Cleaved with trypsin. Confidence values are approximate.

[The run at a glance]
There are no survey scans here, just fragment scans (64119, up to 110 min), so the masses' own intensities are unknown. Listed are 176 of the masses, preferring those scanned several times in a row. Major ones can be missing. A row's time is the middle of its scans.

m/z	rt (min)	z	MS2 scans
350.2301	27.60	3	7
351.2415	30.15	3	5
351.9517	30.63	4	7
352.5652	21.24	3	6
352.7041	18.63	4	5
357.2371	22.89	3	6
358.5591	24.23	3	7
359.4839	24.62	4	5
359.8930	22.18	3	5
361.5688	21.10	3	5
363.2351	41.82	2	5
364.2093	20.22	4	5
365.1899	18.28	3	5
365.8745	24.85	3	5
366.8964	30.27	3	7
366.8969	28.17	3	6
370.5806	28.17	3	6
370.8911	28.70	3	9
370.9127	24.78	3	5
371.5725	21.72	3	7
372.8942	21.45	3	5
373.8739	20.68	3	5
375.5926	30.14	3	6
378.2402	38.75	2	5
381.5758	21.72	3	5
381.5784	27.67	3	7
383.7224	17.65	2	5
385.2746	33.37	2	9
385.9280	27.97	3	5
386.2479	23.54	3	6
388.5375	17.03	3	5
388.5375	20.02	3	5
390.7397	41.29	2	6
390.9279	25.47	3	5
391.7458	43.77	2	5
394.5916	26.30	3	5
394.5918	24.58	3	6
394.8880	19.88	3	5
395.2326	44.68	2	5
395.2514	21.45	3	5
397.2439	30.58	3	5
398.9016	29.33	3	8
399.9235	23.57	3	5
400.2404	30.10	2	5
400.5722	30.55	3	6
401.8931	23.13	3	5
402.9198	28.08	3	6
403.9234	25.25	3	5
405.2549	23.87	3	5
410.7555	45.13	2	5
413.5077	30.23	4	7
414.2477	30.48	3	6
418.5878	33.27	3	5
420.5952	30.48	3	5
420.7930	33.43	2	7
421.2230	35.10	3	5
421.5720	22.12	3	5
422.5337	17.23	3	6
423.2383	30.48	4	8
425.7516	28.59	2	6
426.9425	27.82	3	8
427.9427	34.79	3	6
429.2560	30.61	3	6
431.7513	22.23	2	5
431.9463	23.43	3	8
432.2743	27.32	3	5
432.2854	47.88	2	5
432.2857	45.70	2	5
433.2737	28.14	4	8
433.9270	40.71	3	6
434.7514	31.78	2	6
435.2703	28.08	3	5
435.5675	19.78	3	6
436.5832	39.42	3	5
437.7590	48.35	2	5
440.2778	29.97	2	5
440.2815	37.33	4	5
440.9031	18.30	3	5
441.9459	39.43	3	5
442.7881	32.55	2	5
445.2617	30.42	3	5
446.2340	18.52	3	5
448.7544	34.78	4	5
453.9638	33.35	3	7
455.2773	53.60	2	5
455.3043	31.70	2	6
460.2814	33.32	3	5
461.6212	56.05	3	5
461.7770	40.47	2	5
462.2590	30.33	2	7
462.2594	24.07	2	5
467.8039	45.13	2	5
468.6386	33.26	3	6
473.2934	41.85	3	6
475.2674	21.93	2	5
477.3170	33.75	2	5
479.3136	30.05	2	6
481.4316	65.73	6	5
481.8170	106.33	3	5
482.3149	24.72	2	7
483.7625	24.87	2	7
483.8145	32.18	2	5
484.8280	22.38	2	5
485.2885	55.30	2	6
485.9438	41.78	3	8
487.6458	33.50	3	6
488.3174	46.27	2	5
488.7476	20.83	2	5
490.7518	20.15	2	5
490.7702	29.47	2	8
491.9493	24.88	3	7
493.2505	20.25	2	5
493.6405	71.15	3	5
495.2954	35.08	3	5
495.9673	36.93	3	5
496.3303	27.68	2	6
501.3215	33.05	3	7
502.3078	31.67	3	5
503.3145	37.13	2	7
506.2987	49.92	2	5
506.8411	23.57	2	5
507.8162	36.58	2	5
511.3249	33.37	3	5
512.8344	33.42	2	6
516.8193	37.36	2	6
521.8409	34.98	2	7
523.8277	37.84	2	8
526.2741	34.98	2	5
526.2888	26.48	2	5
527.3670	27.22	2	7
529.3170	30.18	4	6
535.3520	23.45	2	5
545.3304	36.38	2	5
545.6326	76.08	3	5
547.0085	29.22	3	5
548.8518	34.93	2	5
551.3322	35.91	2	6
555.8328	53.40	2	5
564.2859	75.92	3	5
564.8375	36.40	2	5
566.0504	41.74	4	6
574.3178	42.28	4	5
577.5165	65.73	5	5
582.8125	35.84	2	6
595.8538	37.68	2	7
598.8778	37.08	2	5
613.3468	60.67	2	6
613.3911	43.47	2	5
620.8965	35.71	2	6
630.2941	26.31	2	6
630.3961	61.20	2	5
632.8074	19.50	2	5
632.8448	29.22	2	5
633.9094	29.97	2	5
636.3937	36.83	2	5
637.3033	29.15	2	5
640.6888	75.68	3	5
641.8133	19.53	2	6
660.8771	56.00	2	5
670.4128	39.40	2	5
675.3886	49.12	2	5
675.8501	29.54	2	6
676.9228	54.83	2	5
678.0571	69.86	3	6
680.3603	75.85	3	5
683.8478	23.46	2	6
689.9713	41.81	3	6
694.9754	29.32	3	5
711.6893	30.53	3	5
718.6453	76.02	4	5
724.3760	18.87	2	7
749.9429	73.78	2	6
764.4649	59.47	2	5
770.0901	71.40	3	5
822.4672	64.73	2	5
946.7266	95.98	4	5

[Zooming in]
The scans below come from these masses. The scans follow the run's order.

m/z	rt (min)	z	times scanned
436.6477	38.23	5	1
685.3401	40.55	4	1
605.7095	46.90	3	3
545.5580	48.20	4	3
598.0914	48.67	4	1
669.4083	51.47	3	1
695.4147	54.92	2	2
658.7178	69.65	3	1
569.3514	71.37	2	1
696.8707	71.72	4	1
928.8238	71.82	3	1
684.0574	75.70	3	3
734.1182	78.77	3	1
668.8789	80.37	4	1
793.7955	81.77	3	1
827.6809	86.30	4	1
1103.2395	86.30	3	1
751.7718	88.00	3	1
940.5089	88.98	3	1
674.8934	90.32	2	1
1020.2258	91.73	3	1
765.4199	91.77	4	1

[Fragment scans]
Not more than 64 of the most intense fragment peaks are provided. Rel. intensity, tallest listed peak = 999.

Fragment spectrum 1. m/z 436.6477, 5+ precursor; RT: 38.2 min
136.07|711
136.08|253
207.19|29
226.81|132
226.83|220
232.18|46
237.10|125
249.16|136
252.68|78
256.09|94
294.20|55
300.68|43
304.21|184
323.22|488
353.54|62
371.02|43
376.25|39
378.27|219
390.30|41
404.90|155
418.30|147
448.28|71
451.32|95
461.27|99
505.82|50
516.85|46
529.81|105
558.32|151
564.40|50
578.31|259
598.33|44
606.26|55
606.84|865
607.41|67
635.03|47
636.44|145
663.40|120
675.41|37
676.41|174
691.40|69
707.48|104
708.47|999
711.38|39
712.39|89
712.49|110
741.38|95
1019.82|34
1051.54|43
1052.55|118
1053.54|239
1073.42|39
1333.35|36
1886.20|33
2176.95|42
Proposed peptides:
  (+304.21)-IYGDTIPGHQADK(+304.21)R (prob. 0.90)
Interpreted peaks: y8^2 606.84, imm. Y 136.08, y2^2 304.21, y8^3 404.90, y7^2 558.32, b1 418.30, y6^2 529.81, y5^2 461.27, y2 607.41, y6^3 353.54, int. PGHQAD 606.26, y8-NH3^2 598.33, a1 390.30

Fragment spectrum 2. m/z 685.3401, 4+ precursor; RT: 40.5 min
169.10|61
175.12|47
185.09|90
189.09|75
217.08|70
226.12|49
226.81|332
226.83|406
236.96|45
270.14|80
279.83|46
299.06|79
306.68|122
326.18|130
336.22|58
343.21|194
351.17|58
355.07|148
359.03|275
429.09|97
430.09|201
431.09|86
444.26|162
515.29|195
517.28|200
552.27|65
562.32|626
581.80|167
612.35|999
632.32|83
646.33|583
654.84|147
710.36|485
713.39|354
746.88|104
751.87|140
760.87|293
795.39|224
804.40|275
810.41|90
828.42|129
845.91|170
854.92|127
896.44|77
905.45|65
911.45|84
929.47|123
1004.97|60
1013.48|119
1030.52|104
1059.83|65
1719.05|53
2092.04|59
Proposed peptides:
  (+304.21)-AADIRSDEEQTSTTTDTPATPAR (prob. 0.99)
Interpreted peaks: y6 612.35, b3 562.32, b9^2 646.33, b10^2 710.36, y7 713.39, b11^2 760.87, b12^2 804.40, b12-H2O^2 795.39, b7^2 517.28, y5 515.29, y3 343.21, b13-H2O^2 845.91, b8^2 581.80, y4 444.26, b11-H2O^2 751.87, y3-NH3 326.18, y8 828.42, b13^2 854.92, y9 929.47, y6^2 306.68, b16^2 1013.48, y10 1030.52, y8-H2O 810.41, y9-H2O 911.45, int. TPA 270.14, b14-H2O^2 896.44, int. TS 189.09, int. TD 217.08, b14^2 905.45, int. PA 169.10, b16-NH3^2 1004.97, y1 175.12

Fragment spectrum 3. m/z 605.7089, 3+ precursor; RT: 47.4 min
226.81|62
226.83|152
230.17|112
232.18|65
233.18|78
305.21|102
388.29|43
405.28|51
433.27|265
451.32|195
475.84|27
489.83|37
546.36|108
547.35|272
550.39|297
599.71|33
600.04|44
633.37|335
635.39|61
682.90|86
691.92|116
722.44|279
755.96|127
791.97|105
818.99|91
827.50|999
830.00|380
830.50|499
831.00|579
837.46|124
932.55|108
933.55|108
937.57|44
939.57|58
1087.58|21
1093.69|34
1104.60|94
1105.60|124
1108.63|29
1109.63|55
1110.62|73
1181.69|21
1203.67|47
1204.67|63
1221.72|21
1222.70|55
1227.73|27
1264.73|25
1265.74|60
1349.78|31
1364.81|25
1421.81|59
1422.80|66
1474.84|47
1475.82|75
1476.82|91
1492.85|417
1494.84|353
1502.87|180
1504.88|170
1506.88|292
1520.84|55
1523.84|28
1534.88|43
Proposed peptides:
  (+304.21)-QLK(+304.21)DGDVK(+304.21) (prob. 0.99)
Interpreted peaks: b6^2 633.37, y2 550.39, y4 722.44, b4^2 547.35, b1 433.27, y1 451.32, y5 837.46, y7^2 691.92, b2 546.36, tag ion 305.21, b7^2 682.90, y6^2 635.39, b6 1265.74, a1 405.28, precursor-NH3^3 600.04, b3^2 489.83, b4 1093.69, precursor-H2O^3 599.71, b7 1364.81

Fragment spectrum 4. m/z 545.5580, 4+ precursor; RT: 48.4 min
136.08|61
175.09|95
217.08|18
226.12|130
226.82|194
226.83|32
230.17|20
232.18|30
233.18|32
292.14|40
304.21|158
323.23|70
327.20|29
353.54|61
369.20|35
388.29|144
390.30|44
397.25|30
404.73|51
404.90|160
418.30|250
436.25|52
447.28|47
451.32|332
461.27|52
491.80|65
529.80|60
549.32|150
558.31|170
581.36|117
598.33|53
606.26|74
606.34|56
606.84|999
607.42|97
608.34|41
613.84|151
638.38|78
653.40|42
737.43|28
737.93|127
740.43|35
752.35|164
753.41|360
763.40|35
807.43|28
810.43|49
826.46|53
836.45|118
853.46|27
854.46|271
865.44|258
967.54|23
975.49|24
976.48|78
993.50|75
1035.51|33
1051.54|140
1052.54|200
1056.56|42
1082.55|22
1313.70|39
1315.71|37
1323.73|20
Same neutral mass as scan 1, in a different charge state, but 10 min later. Recurring here: that scan's y2, y2^2, y5^2, y6^2, y6^3, y7^2, y8^2 and y8^3.
Proposed peptides:
  (+304.21)-IYGDTIPGHQADK(+304.21)R (prob. 0.99)
Interpreted peaks: y8^2 606.84, b4 753.41, b5 854.46, b1 418.30, y7^2 558.31, y8^3 404.90, y2^2 304.21, b5-H2O 836.45, b2 581.36, y2 607.42, b3 638.38, int. PGHQAD 606.26, y6^3 353.54, imm. Y 136.08, y6^2 529.80, a5 826.46, y8-NH3^2 598.33, y5^2 461.27, a1 390.30, int. PGH 292.14, y4^2 397.25, b6 967.54, int. DT 217.08

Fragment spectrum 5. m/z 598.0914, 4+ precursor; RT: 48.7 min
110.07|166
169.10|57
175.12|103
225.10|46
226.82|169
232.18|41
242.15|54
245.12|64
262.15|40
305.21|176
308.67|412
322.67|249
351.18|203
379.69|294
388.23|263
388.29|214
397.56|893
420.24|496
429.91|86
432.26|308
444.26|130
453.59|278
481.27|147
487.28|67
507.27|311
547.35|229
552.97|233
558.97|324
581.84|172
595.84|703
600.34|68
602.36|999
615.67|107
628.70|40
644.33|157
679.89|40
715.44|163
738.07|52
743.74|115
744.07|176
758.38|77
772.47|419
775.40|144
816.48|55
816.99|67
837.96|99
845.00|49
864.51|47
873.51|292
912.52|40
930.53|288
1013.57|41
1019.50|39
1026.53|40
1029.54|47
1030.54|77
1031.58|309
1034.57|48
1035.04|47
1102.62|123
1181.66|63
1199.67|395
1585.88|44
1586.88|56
Proposed peptides:
  (+304.21)-DSHGGK(+304.21)PATGTGIGLAVSR (prob. 0.99)
Interpreted peaks: y6 602.36, b6^3 397.56, b6^2 595.84, b1 420.24, y8 772.47, y13 1199.67, b12^3 558.97, b2 507.27, y11 1031.58, y4 432.26, b5^2 379.69, y9 873.51, y10 930.53, b8^3 453.59, b3^2 322.67, int. GGK(+304.21) 547.35, b4^2 351.18, tag ion 305.21, imm. H 110.07, y7 715.44, b3 644.33, y12 1102.62, b14^3 615.67, y1 175.12, b12^2 837.96, b7^3 429.91, b5 758.38, y13^2 600.34, b9^3 487.28, y2-NH3 245.12, y13-H2O 1181.66, int. PA 169.10, int. GLA 242.15, y15^2 845.00, y16-H2O^2 864.51, int. SH 225.10, y11-H2O 1013.57, y2 262.15, b8^2 679.89, y10-H2O 912.52

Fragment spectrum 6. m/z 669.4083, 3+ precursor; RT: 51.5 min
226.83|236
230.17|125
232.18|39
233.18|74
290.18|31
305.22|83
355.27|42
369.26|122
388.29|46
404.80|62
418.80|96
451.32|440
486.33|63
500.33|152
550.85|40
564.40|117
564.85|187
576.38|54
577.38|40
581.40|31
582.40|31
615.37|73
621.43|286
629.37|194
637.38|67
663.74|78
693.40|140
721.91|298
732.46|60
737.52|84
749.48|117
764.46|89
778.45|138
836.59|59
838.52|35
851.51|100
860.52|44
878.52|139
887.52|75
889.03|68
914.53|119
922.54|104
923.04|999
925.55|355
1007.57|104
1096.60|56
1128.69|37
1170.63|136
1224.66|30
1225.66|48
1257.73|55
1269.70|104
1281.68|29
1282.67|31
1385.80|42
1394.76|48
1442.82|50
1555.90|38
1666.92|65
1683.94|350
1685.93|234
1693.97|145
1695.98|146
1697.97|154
Proposed peptides:
  (+304.21)-K(+304.21)VYEEQGIK(+304.21) (prob. 0.99)
Interpreted peaks: y1 451.32, b7^2 721.91, y3 621.43, b5^2 629.37, b4^2 564.85, b3^2 500.33, b6^2 693.40, y5 878.52, b8^2 778.45, y7 1170.63, b1^2 369.26, y2 564.40, y4 749.48, y6 1007.57, y8 1269.70, b2^2 418.80, b1 737.52, tag ion 305.22, precursor-NH3^3 663.74, y4-NH3 732.46, b2 836.59, b5 1257.73, b7 1442.82, y5-H2O 860.52, b6 1385.80, b8 1555.90, b4 1128.69

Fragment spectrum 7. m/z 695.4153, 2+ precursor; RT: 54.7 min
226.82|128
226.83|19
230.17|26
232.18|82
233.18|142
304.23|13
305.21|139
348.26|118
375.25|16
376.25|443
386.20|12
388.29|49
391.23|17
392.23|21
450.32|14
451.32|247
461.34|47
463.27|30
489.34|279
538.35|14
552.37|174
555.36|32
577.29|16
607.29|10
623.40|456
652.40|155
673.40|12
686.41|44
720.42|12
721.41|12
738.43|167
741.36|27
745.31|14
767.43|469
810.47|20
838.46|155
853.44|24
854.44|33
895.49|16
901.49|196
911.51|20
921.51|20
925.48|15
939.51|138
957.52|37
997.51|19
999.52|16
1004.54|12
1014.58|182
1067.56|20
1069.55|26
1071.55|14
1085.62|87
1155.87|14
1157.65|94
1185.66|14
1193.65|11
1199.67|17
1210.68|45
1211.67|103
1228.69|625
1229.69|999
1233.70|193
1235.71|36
Proposed peptides:
  (+304.21)-ALYDATK(+304.21) (prob. 0.99)
Interpreted peaks: b4 767.43, y3 623.40, b1 376.25, b2 489.34, y1 451.32, y5 901.49, y6 1014.58, y2 552.37, y4 738.43, b3 652.40, b5 838.46, tag ion 305.21, b6 939.51, a1 348.26, a2 461.34, precursor-H2O^2 686.41, a6 911.51, b6-H2O 921.51, a5 810.47, y4-H2O 720.42, y4-NH3 721.41

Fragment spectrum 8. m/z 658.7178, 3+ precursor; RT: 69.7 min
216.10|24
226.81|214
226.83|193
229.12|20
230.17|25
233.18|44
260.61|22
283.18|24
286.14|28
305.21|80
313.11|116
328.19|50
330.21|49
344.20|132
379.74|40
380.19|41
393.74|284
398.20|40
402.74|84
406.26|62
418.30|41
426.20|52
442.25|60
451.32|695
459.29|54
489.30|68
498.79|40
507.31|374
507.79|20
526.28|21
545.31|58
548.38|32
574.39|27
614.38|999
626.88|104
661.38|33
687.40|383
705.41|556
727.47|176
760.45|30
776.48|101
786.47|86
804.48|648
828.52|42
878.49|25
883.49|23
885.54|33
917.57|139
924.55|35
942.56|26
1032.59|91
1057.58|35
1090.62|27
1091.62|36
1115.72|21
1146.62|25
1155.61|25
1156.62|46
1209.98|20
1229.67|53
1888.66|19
Proposed peptides:
  (+304.21)-TTPTVLDGGTLYK(+304.21) (prob. 0.99)
Interpreted peaks: y2 614.38, y1 451.32, b5 804.48, b4 705.41, b4-H2O 687.40, b2 507.31, y3 727.47, b6 917.57, a5 776.48, b7 1032.59, b5-H2O 786.47, tag ion 305.21, b2-H2O 489.30, b1 406.26, b10-H2O 1229.67, int. VLD 328.19, y4 828.52, y6-H2O 924.55, y7 1057.58, y5 885.54, int. LDG 286.14, y6 942.56, b9 1146.62, int. GGT 216.10, int. PTVLD 526.28, int. LD 229.12

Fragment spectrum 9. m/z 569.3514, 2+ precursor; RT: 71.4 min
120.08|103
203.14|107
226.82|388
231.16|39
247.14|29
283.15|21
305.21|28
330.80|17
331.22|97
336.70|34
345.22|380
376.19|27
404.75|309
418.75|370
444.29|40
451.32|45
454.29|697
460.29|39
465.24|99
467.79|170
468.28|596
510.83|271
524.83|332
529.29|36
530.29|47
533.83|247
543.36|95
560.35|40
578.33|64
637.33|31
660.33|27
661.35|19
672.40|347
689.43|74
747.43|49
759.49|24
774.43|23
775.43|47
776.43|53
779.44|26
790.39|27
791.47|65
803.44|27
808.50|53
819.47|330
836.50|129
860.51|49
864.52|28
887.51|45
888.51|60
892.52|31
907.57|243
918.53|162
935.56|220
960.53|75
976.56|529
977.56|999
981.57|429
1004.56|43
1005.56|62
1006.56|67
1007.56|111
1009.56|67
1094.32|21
Proposed peptides:
  (+304.21)-RVEFVLA (prob. 0.95)
Interpreted peaks: b5^2 468.28, b4^2 418.75, b3-NH3 672.40, b6^2 524.83, b4-NH3 819.47, a5 907.57, b5 935.56, b5-NH3 918.53, b4 836.50, y2 203.14, imm. F 120.08, b2-NH3 543.36, b3 689.43, a4 808.50, precursor-H2O^2 560.35, tag ion 305.21, int. VEF 376.19

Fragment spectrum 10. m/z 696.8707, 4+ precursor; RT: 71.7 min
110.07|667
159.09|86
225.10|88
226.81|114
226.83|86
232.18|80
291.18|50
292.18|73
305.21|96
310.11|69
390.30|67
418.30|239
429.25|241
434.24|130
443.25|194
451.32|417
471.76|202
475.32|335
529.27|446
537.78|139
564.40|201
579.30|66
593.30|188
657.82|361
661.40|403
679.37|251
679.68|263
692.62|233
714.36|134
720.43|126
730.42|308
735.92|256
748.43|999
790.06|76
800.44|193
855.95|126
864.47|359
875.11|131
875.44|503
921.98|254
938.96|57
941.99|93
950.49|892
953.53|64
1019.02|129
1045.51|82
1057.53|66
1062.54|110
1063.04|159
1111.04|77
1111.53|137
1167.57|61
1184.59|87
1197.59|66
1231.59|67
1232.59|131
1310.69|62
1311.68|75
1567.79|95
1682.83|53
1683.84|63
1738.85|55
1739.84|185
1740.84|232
Proposed peptides:
  (+304.21)-LGWSHGDQEIFTREEMIK(+304.21) (prob. 0.99)
Interpreted peaks: b4 748.43, y13^2 950.49, imm. H 110.07, b7^2 529.27, y1 451.32, b3 661.40, b9^2 657.82, y11^2 864.47, b2 475.32, b4-H2O 730.42, y14^3 679.68, y9^2 735.92, y12^2 921.98, y8^2 679.37, b1 418.30, precursor-NH3^4 692.62, b6^2 471.76, y2 564.40, b5^2 443.25, y10^2 800.44, b8^2 593.30, y15^2 13C 1063.04, b16^2 13C 1111.53, b10^2 714.36, b5-H2O^2 434.24, y14^2 1019.02, a4 720.43, y11-NH3^2 855.95, y15^2 1062.54, tag ion 305.21, int. SH 225.10, imm. W 159.09, b15^2 1045.51, b16^2 1111.04, int. HGD 310.11, a1 390.30, b7 1057.53, y5 953.53, b17^2 1167.57

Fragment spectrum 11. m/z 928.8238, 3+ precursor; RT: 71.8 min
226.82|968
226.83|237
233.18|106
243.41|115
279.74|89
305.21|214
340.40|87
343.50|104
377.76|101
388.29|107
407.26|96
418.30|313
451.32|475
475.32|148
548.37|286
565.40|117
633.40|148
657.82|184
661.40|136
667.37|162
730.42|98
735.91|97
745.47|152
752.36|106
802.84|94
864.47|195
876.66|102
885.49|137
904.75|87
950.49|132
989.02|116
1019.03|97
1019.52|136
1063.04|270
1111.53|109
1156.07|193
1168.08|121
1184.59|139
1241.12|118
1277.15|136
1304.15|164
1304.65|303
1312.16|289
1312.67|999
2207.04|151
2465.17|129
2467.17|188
The same neutral mass as scan 10, in a different charge state and at about the same time. The peaks in common include that scan's b2, b3, b9^2, y1, y9^2, y11^2, y13^2 and y14^2.
Proposed peptides:
  (+304.21)-LGWSHGDQEIFTREEMIK(+304.21) (prob. 0.90)
Interpreted peaks: y1 451.32, b1 418.30, tag ion 305.21, y11^2 864.47, b9^2 657.82, a3 633.40, b2 475.32, b5 885.49, b3 661.40, y13^2 950.49, b4-H2O 730.42, y9^2 735.91, y14^2 1019.03

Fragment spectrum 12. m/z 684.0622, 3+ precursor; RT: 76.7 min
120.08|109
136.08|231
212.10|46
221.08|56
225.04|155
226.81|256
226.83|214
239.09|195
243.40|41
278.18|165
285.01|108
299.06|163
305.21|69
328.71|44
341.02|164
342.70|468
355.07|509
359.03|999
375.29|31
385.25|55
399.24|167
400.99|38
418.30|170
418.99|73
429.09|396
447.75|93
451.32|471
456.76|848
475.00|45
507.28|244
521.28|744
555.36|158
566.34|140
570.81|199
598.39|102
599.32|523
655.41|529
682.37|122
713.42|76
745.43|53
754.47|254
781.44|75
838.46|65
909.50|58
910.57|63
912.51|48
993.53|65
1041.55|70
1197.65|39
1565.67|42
Proposed peptides:
  (+304.21)-LHELDEVGVVGFK(+304.21) (prob. 0.99)
Interpreted peaks: b5^2 456.76, b6^2 521.28, y3 655.41, b8^2 599.32, y1 451.32, b3^2 342.70, y4 754.47, b7^2 570.81, b1 418.30, b4^2 399.24, b2^2 278.18, b2 555.36, imm. F 120.08, y2 598.39, b5-H2O^2 447.75, b6 1041.55, tag ion 305.21, y6 910.57, b5 912.51, b8 1197.65

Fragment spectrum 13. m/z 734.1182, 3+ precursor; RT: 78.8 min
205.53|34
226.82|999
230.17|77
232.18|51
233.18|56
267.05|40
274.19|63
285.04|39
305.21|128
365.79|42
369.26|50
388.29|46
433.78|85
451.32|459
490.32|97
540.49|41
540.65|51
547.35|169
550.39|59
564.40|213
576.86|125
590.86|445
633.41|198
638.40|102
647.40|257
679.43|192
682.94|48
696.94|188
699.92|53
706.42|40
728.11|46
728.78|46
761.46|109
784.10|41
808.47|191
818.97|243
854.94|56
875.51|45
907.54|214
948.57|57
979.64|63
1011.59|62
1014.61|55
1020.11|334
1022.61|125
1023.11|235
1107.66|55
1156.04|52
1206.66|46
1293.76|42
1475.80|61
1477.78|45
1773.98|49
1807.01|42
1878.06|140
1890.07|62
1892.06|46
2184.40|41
Proposed peptides:
  (+304.21)-K(+304.21)ELNSIVEDLK(+304.21) (prob. 0.99)
Interpreted peaks: y1 451.32, b5^2 590.86, b6^2 647.40, b9^2 818.97, y5 907.54, y2 564.40, y3 679.43, y4 808.47, b7^2 696.94, b4^2 547.35, tag ion 305.21, b8^2 761.46, b6-H2O^2 638.40, b3^2 490.32, b2^2 433.78, b3 979.64, y7 1107.66, b1^2 369.26, precursor-H2O^3 728.11, b10^2 875.51

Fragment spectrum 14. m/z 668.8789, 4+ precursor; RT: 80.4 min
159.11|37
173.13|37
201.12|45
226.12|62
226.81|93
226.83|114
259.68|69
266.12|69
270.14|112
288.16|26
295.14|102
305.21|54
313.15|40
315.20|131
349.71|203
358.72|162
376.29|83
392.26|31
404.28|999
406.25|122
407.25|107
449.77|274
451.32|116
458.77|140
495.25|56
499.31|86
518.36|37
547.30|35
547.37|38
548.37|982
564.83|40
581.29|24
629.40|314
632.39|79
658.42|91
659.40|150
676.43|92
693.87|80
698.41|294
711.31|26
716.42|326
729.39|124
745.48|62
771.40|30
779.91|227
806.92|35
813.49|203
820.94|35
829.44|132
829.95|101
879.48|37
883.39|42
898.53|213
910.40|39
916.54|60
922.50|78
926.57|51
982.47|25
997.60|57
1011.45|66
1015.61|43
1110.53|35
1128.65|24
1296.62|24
Proposed peptides:
  (+304.21)-VPQSISVVTAEEMALHQPK(+304.21) (prob. 0.99)
Interpreted peaks: b1 404.28, y2 548.37, b4 716.42, b3 629.40, b4-H2O 698.41, y11^2 779.91, b6-H2O 898.53, y4 813.49, y3-NH3 659.40, y10^2 729.39, y1 451.32, int. SIS-H2O 270.14, y4^2 407.25, int. PQS-H2O 295.14, y3 676.43, y3-H2O 658.42, y6^2 499.31, a1 376.29, y9^2 693.87, y14^2 922.50, int. HQ 266.12, int. PQ 226.12, b6 916.54, y6 997.60, tag ion 305.21, y5 926.57, int. SI 201.12, b7 1015.61, int. PQS 313.15, y7^2 564.83, int. SI-CO 173.13, y12-NH3^2 820.94, y11-NH3^2 771.40, int. SIS 288.16, y7 1128.65

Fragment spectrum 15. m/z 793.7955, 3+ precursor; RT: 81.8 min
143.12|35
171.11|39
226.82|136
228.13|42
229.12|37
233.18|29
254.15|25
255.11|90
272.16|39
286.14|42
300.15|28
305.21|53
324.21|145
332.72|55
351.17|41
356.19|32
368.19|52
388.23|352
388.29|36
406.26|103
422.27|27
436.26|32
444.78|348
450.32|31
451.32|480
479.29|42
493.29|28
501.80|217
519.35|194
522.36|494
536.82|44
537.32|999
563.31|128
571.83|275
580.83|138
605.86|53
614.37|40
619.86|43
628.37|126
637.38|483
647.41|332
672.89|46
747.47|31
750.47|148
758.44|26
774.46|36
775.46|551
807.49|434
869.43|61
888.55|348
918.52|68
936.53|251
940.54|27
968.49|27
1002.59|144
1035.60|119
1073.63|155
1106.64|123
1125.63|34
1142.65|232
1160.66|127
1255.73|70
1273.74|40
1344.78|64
Proposed peptides:
  (+304.21)-TLQQLNASIAVEGLDAK(+304.21) (prob. 0.99)
Interpreted peaks: b4 775.46, y2 522.36, y3 637.38, y1 451.32, y5 807.49, b5 888.55, b3 647.41, y6 936.53, b8-H2O 1142.65, b2 519.35, b7 1073.63, y4 750.47, b6 1002.59, b8 1160.66, y8 1106.64, y7 1035.60, b1 406.26, b9-H2O 1255.73, y6-H2O 918.52, b10 1344.78, tag ion 305.21, int. VEG 286.14, int. LN 228.13, b9 1273.74, int. ASI 272.16, int. AV 171.11, int. VE 229.12, int. AV-CO 143.12, int. QLN 356.19, a4 747.47, int. AVE 300.15, b4-NH3 758.44, int. ASI-H2O 254.15

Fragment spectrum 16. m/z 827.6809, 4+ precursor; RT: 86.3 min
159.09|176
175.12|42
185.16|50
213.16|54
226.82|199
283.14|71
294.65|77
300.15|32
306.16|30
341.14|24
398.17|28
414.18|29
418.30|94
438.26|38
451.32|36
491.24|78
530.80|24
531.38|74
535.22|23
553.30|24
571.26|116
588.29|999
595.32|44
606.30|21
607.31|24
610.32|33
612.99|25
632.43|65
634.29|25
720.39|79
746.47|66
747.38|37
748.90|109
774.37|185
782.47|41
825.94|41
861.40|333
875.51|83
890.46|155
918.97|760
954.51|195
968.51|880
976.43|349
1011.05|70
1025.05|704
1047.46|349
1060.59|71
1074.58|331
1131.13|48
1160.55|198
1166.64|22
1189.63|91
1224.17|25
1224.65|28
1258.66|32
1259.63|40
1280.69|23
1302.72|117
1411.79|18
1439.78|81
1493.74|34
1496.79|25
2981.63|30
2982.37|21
Proposed peptides:
  (+304.21)-LLTNEGQEIHGPGEGVLVIADSWPGQMR (prob. 0.99)
Interpreted peaks: y5 588.29, b16^2 968.51, b15^2 918.97, b17^2 1025.05, y8 976.43, y9 1047.46, y7 861.40, b18^2 1074.58, y10 1160.55, y6 774.37, imm. W 159.09, b14^2 890.46, b9 1302.72, y5-NH3 571.26, b11^2 748.90, b1 418.30, b8 1189.63, b5 875.51, b10 1439.78, b10^2 720.39, y4 491.24, y5^2 294.65, b2 531.38, int. PGQ 283.14, b7 1060.59, b4 746.47, b3 632.43, int. VL 213.16, int. VL-CO 185.16, b19^2 1131.13, y1 175.12, b13^2 825.94, b22-H2O^2 1258.66, int. IAD 300.15, y2 306.16, int. PGQM 414.18, b11 1496.79, int. GPGE 341.14, int. PGEGVL 553.30, b20^2 1166.64

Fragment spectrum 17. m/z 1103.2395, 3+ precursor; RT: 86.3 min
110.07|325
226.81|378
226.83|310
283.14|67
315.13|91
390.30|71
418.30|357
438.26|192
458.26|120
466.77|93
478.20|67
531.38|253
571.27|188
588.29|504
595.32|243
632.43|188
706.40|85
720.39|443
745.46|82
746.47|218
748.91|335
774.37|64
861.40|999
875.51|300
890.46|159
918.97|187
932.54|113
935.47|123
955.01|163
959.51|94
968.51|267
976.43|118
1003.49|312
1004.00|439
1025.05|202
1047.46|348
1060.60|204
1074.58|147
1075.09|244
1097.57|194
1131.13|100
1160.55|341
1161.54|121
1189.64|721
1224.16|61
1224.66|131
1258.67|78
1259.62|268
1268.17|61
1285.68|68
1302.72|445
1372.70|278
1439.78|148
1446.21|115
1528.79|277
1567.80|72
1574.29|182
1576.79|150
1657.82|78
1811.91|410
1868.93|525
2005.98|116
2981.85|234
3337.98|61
The same neutral mass as scan 16, at another charge and at about the same time. Shared peaks include that scan's b18^2, b19^2, y5, y6, y7, y8, y9 and y10.
Proposed peptides:
  (+304.21)-LLTNEGQEIHGPGEGVLVIADSWPGQMR (prob. 0.99)
Interpreted peaks: y7 861.40, b8 1189.64, y18 1868.93, y5 588.29, b9 1302.72, b10^2 720.39, y19^2 13C 1004.00, y17 1811.91, b1 418.30, y9 1047.46, y10 1160.55, b11^2 748.91, imm. H 110.07, y19^2 1003.49, b5 875.51, y12 1372.70, y14 1528.79, y11 1259.62, b16^2 968.51, b2 531.38, b18^2 13C 1075.09, b4 746.47, b7 1060.60, b17^2 1025.05, precursor-NH3^3 1097.57, y5-NH3 571.27, b3 632.43, b15^2 918.97, b14^2 890.46, b10 1439.78, b18^2 1074.58, b21^2 13C 1224.66, y8 976.43, y19 2005.98, b6 932.54, b19^2 1131.13, int. EGQ 315.13, y15 1657.82, b22-H2O^2 1258.67, a1 390.30, b9-NH3 1285.68, int. PGQ 283.14, y6 774.37, b21^2 1224.16

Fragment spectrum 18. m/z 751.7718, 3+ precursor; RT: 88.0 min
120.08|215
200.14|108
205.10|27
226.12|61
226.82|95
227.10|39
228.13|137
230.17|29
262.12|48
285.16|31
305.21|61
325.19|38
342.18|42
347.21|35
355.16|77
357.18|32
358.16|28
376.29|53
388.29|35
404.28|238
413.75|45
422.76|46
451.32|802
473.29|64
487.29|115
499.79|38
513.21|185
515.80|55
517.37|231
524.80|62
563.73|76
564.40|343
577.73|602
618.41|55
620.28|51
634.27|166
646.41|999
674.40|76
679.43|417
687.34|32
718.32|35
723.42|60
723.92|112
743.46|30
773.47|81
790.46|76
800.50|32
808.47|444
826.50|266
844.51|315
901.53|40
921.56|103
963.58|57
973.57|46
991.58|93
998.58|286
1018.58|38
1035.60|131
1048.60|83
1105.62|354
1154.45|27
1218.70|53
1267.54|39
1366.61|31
Proposed peptides:
  (+304.21)-VLEPTFGGINLEDIK(+304.21) (prob. 0.99)
Interpreted peaks: b3 646.41, y1 451.32, y4 808.47, y3 679.43, b8 1105.62, y2 564.40, b5 844.51, b5-H2O 826.50, b1 404.28, b2 517.37, imm. F 120.08, int. IN 228.13, y6 1035.60, int. IN-CO 200.14, y5 921.56, b6 991.58, b7 1048.60, y4-H2O 790.46, tag ion 305.21, a6 963.58, a3 618.41, a1 376.29, b9 1218.70, int. FGG 262.12, b6-H2O 973.57, int. GGIN 342.18, int. EP 227.10, y6-NH3 1018.58, int. NLE 357.18, int. GIN 285.16, b4 743.46, int. LED 358.16, int. FG 205.10

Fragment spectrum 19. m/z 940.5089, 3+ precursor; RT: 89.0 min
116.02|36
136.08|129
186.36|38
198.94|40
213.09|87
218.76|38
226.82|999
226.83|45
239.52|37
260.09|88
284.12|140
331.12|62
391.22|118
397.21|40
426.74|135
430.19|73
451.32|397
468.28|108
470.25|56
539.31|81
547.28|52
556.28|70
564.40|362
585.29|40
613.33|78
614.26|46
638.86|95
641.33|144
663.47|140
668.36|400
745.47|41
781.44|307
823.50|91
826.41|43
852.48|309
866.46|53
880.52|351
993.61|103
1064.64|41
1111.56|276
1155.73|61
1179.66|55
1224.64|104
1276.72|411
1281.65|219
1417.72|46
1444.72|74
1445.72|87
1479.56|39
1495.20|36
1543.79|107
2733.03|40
Proposed peptides:
  (+304.21)-YAEIASGDLGYVPDALGC(+57.02)VLK(+304.21) (prob. 0.99)
Interpreted peaks: y9 1276.72, b3 668.36, y1 451.32, y2 564.40, y5 880.52, b5 852.48, b4 781.44, b8 1111.56, b10 1281.65, int. PDA 284.12, y3 663.47, imm. Y 136.08, b1 468.28, b12 1543.79, b9 1224.64, y6 993.61, y9^2 638.86, y4 823.50, int. SGD 260.09, int. PD 213.09, b11 13C 1445.72, b2 539.31, b11 1444.72, int. ASGD 331.12, y8 1179.66, int. PDALGC(+57.02) 614.26, y7 1064.64, int. PDAL 397.21

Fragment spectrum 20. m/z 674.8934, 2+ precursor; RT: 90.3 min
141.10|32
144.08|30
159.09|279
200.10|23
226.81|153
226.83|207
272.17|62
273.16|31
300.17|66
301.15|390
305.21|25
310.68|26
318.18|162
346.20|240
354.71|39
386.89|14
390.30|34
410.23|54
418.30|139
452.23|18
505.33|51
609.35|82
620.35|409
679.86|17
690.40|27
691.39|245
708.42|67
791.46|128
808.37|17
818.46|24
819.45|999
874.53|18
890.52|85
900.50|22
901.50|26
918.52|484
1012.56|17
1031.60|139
Proposed peptides:
  (+304.21)-ISDAQVIWI (prob. 0.99)
Interpreted peaks: b5 819.45, b6 918.52, b3 620.35, imm. W 159.09, b4 691.39, y2 318.18, b1 418.30, b7 1031.60, a5 791.46, a6 890.52, y2-H2O 300.17, b2 505.33, a1 390.30, b6-NH3 901.50, tag ion 305.21, int. AQ 200.10, b6-H2O 900.50

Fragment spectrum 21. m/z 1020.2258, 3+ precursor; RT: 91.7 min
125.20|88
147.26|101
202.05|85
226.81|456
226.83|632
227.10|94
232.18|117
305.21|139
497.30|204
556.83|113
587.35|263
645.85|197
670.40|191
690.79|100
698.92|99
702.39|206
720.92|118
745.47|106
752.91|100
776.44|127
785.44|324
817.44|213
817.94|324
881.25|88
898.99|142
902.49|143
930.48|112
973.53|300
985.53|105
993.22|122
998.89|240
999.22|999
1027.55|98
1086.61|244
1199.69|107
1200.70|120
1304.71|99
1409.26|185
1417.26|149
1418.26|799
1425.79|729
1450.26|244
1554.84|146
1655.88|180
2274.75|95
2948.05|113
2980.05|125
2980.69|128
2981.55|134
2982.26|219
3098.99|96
Proposed peptides:
  (+304.21)-M(+15.99)YK(+304.21)ENITEPEILASLDELIGR (prob. 0.99)
Interpreted peaks: y13 1425.79, b8^2 13C 817.94, y9 973.53, y5 587.35, y10 1086.61, precursor-CH4SO^3 998.89, b8^2 817.44, b5^2 645.85, y15 1655.88, y14 1554.84, y8 902.49, tag ion 305.21, y11 13C 1200.70, b10^2 930.48, y11 1199.69, b7^2 752.91

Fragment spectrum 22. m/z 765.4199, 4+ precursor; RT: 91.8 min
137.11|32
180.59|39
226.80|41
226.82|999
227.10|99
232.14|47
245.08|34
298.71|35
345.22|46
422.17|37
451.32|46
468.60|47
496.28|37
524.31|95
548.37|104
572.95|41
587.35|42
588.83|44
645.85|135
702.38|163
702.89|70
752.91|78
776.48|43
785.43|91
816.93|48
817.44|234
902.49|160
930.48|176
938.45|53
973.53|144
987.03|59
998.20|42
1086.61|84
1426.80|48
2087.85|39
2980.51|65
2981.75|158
Same neutral mass as scan 21, in a different charge state and at about the same time. The peaks in common include scan 21's b5^2, b7^2, b8^2, b10^2, y5, y8, y9 and y10.
Proposed peptides:
  (+304.21)-M(+15.99)YK(+304.21)ENITEPEILASLDELIGR (prob. 0.99)
Interpreted peaks: b8^2 817.44, b10^2 930.48, y6 702.38, y8 902.49, y9 973.53, b5^2 645.85, int. EP 227.10, b3^2 524.31, y10 1086.61, b7^2 752.91, b11^2 987.03, y2 232.14, y3 345.22, b4^2 588.83, y5 587.35, int. DE 245.08

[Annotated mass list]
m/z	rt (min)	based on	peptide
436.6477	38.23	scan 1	(+304.21)-IYGDTIPGHQADK(+304.21)R
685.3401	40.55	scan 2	(+304.21)-AADIRSDEEQTSTTTDTPATPAR
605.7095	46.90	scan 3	(+304.21)-QLK(+304.21)DGDVK(+304.21)
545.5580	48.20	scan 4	(+304.21)-IYGDTIPGHQADK(+304.21)R
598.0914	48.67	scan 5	(+304.21)-DSHGGK(+304.21)PATGTGIGLAVSR
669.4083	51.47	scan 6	(+304.21)-K(+304.21)VYEEQGIK(+304.21)
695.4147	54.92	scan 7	(+304.21)-ALYDATK(+304.21)
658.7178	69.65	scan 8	(+304.21)-TTPTVLDGGTLYK(+304.21)
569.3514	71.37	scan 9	(+304.21)-RVEFVLA
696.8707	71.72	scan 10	(+304.21)-LGWSHGDQEIFTREEMIK(+304.21)
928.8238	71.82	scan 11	(+304.21)-LGWSHGDQEIFTREEMIK(+304.21)
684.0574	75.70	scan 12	(+304.21)-LHELDEVGVVGFK(+304.21)
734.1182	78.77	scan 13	(+304.21)-K(+304.21)ELNSIVEDLK(+304.21)
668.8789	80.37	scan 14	(+304.21)-VPQSISVVTAEEMALHQPK(+304.21)
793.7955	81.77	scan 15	(+304.21)-TLQQLNASIAVEGLDAK(+304.21)
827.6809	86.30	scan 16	(+304.21)-LLTNEGQEIHGPGEGVLVIADSWPGQMR
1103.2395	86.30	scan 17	(+304.21)-LLTNEGQEIHGPGEGVLVIADSWPGQMR
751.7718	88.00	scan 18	(+304.21)-VLEPTFGGINLEDIK(+304.21)
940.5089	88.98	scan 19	(+304.21)-YAEIASGDLGYVPDALGC(+57.02)VLK(+304.21)
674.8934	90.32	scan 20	(+304.21)-ISDAQVIWI
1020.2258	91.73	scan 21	(+304.21)-M(+15.99)YK(+304.21)ENITEPEILASLDELIGR
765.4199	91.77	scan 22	(+304.21)-M(+15.99)YK(+304.21)ENITEPEILASLDELIGR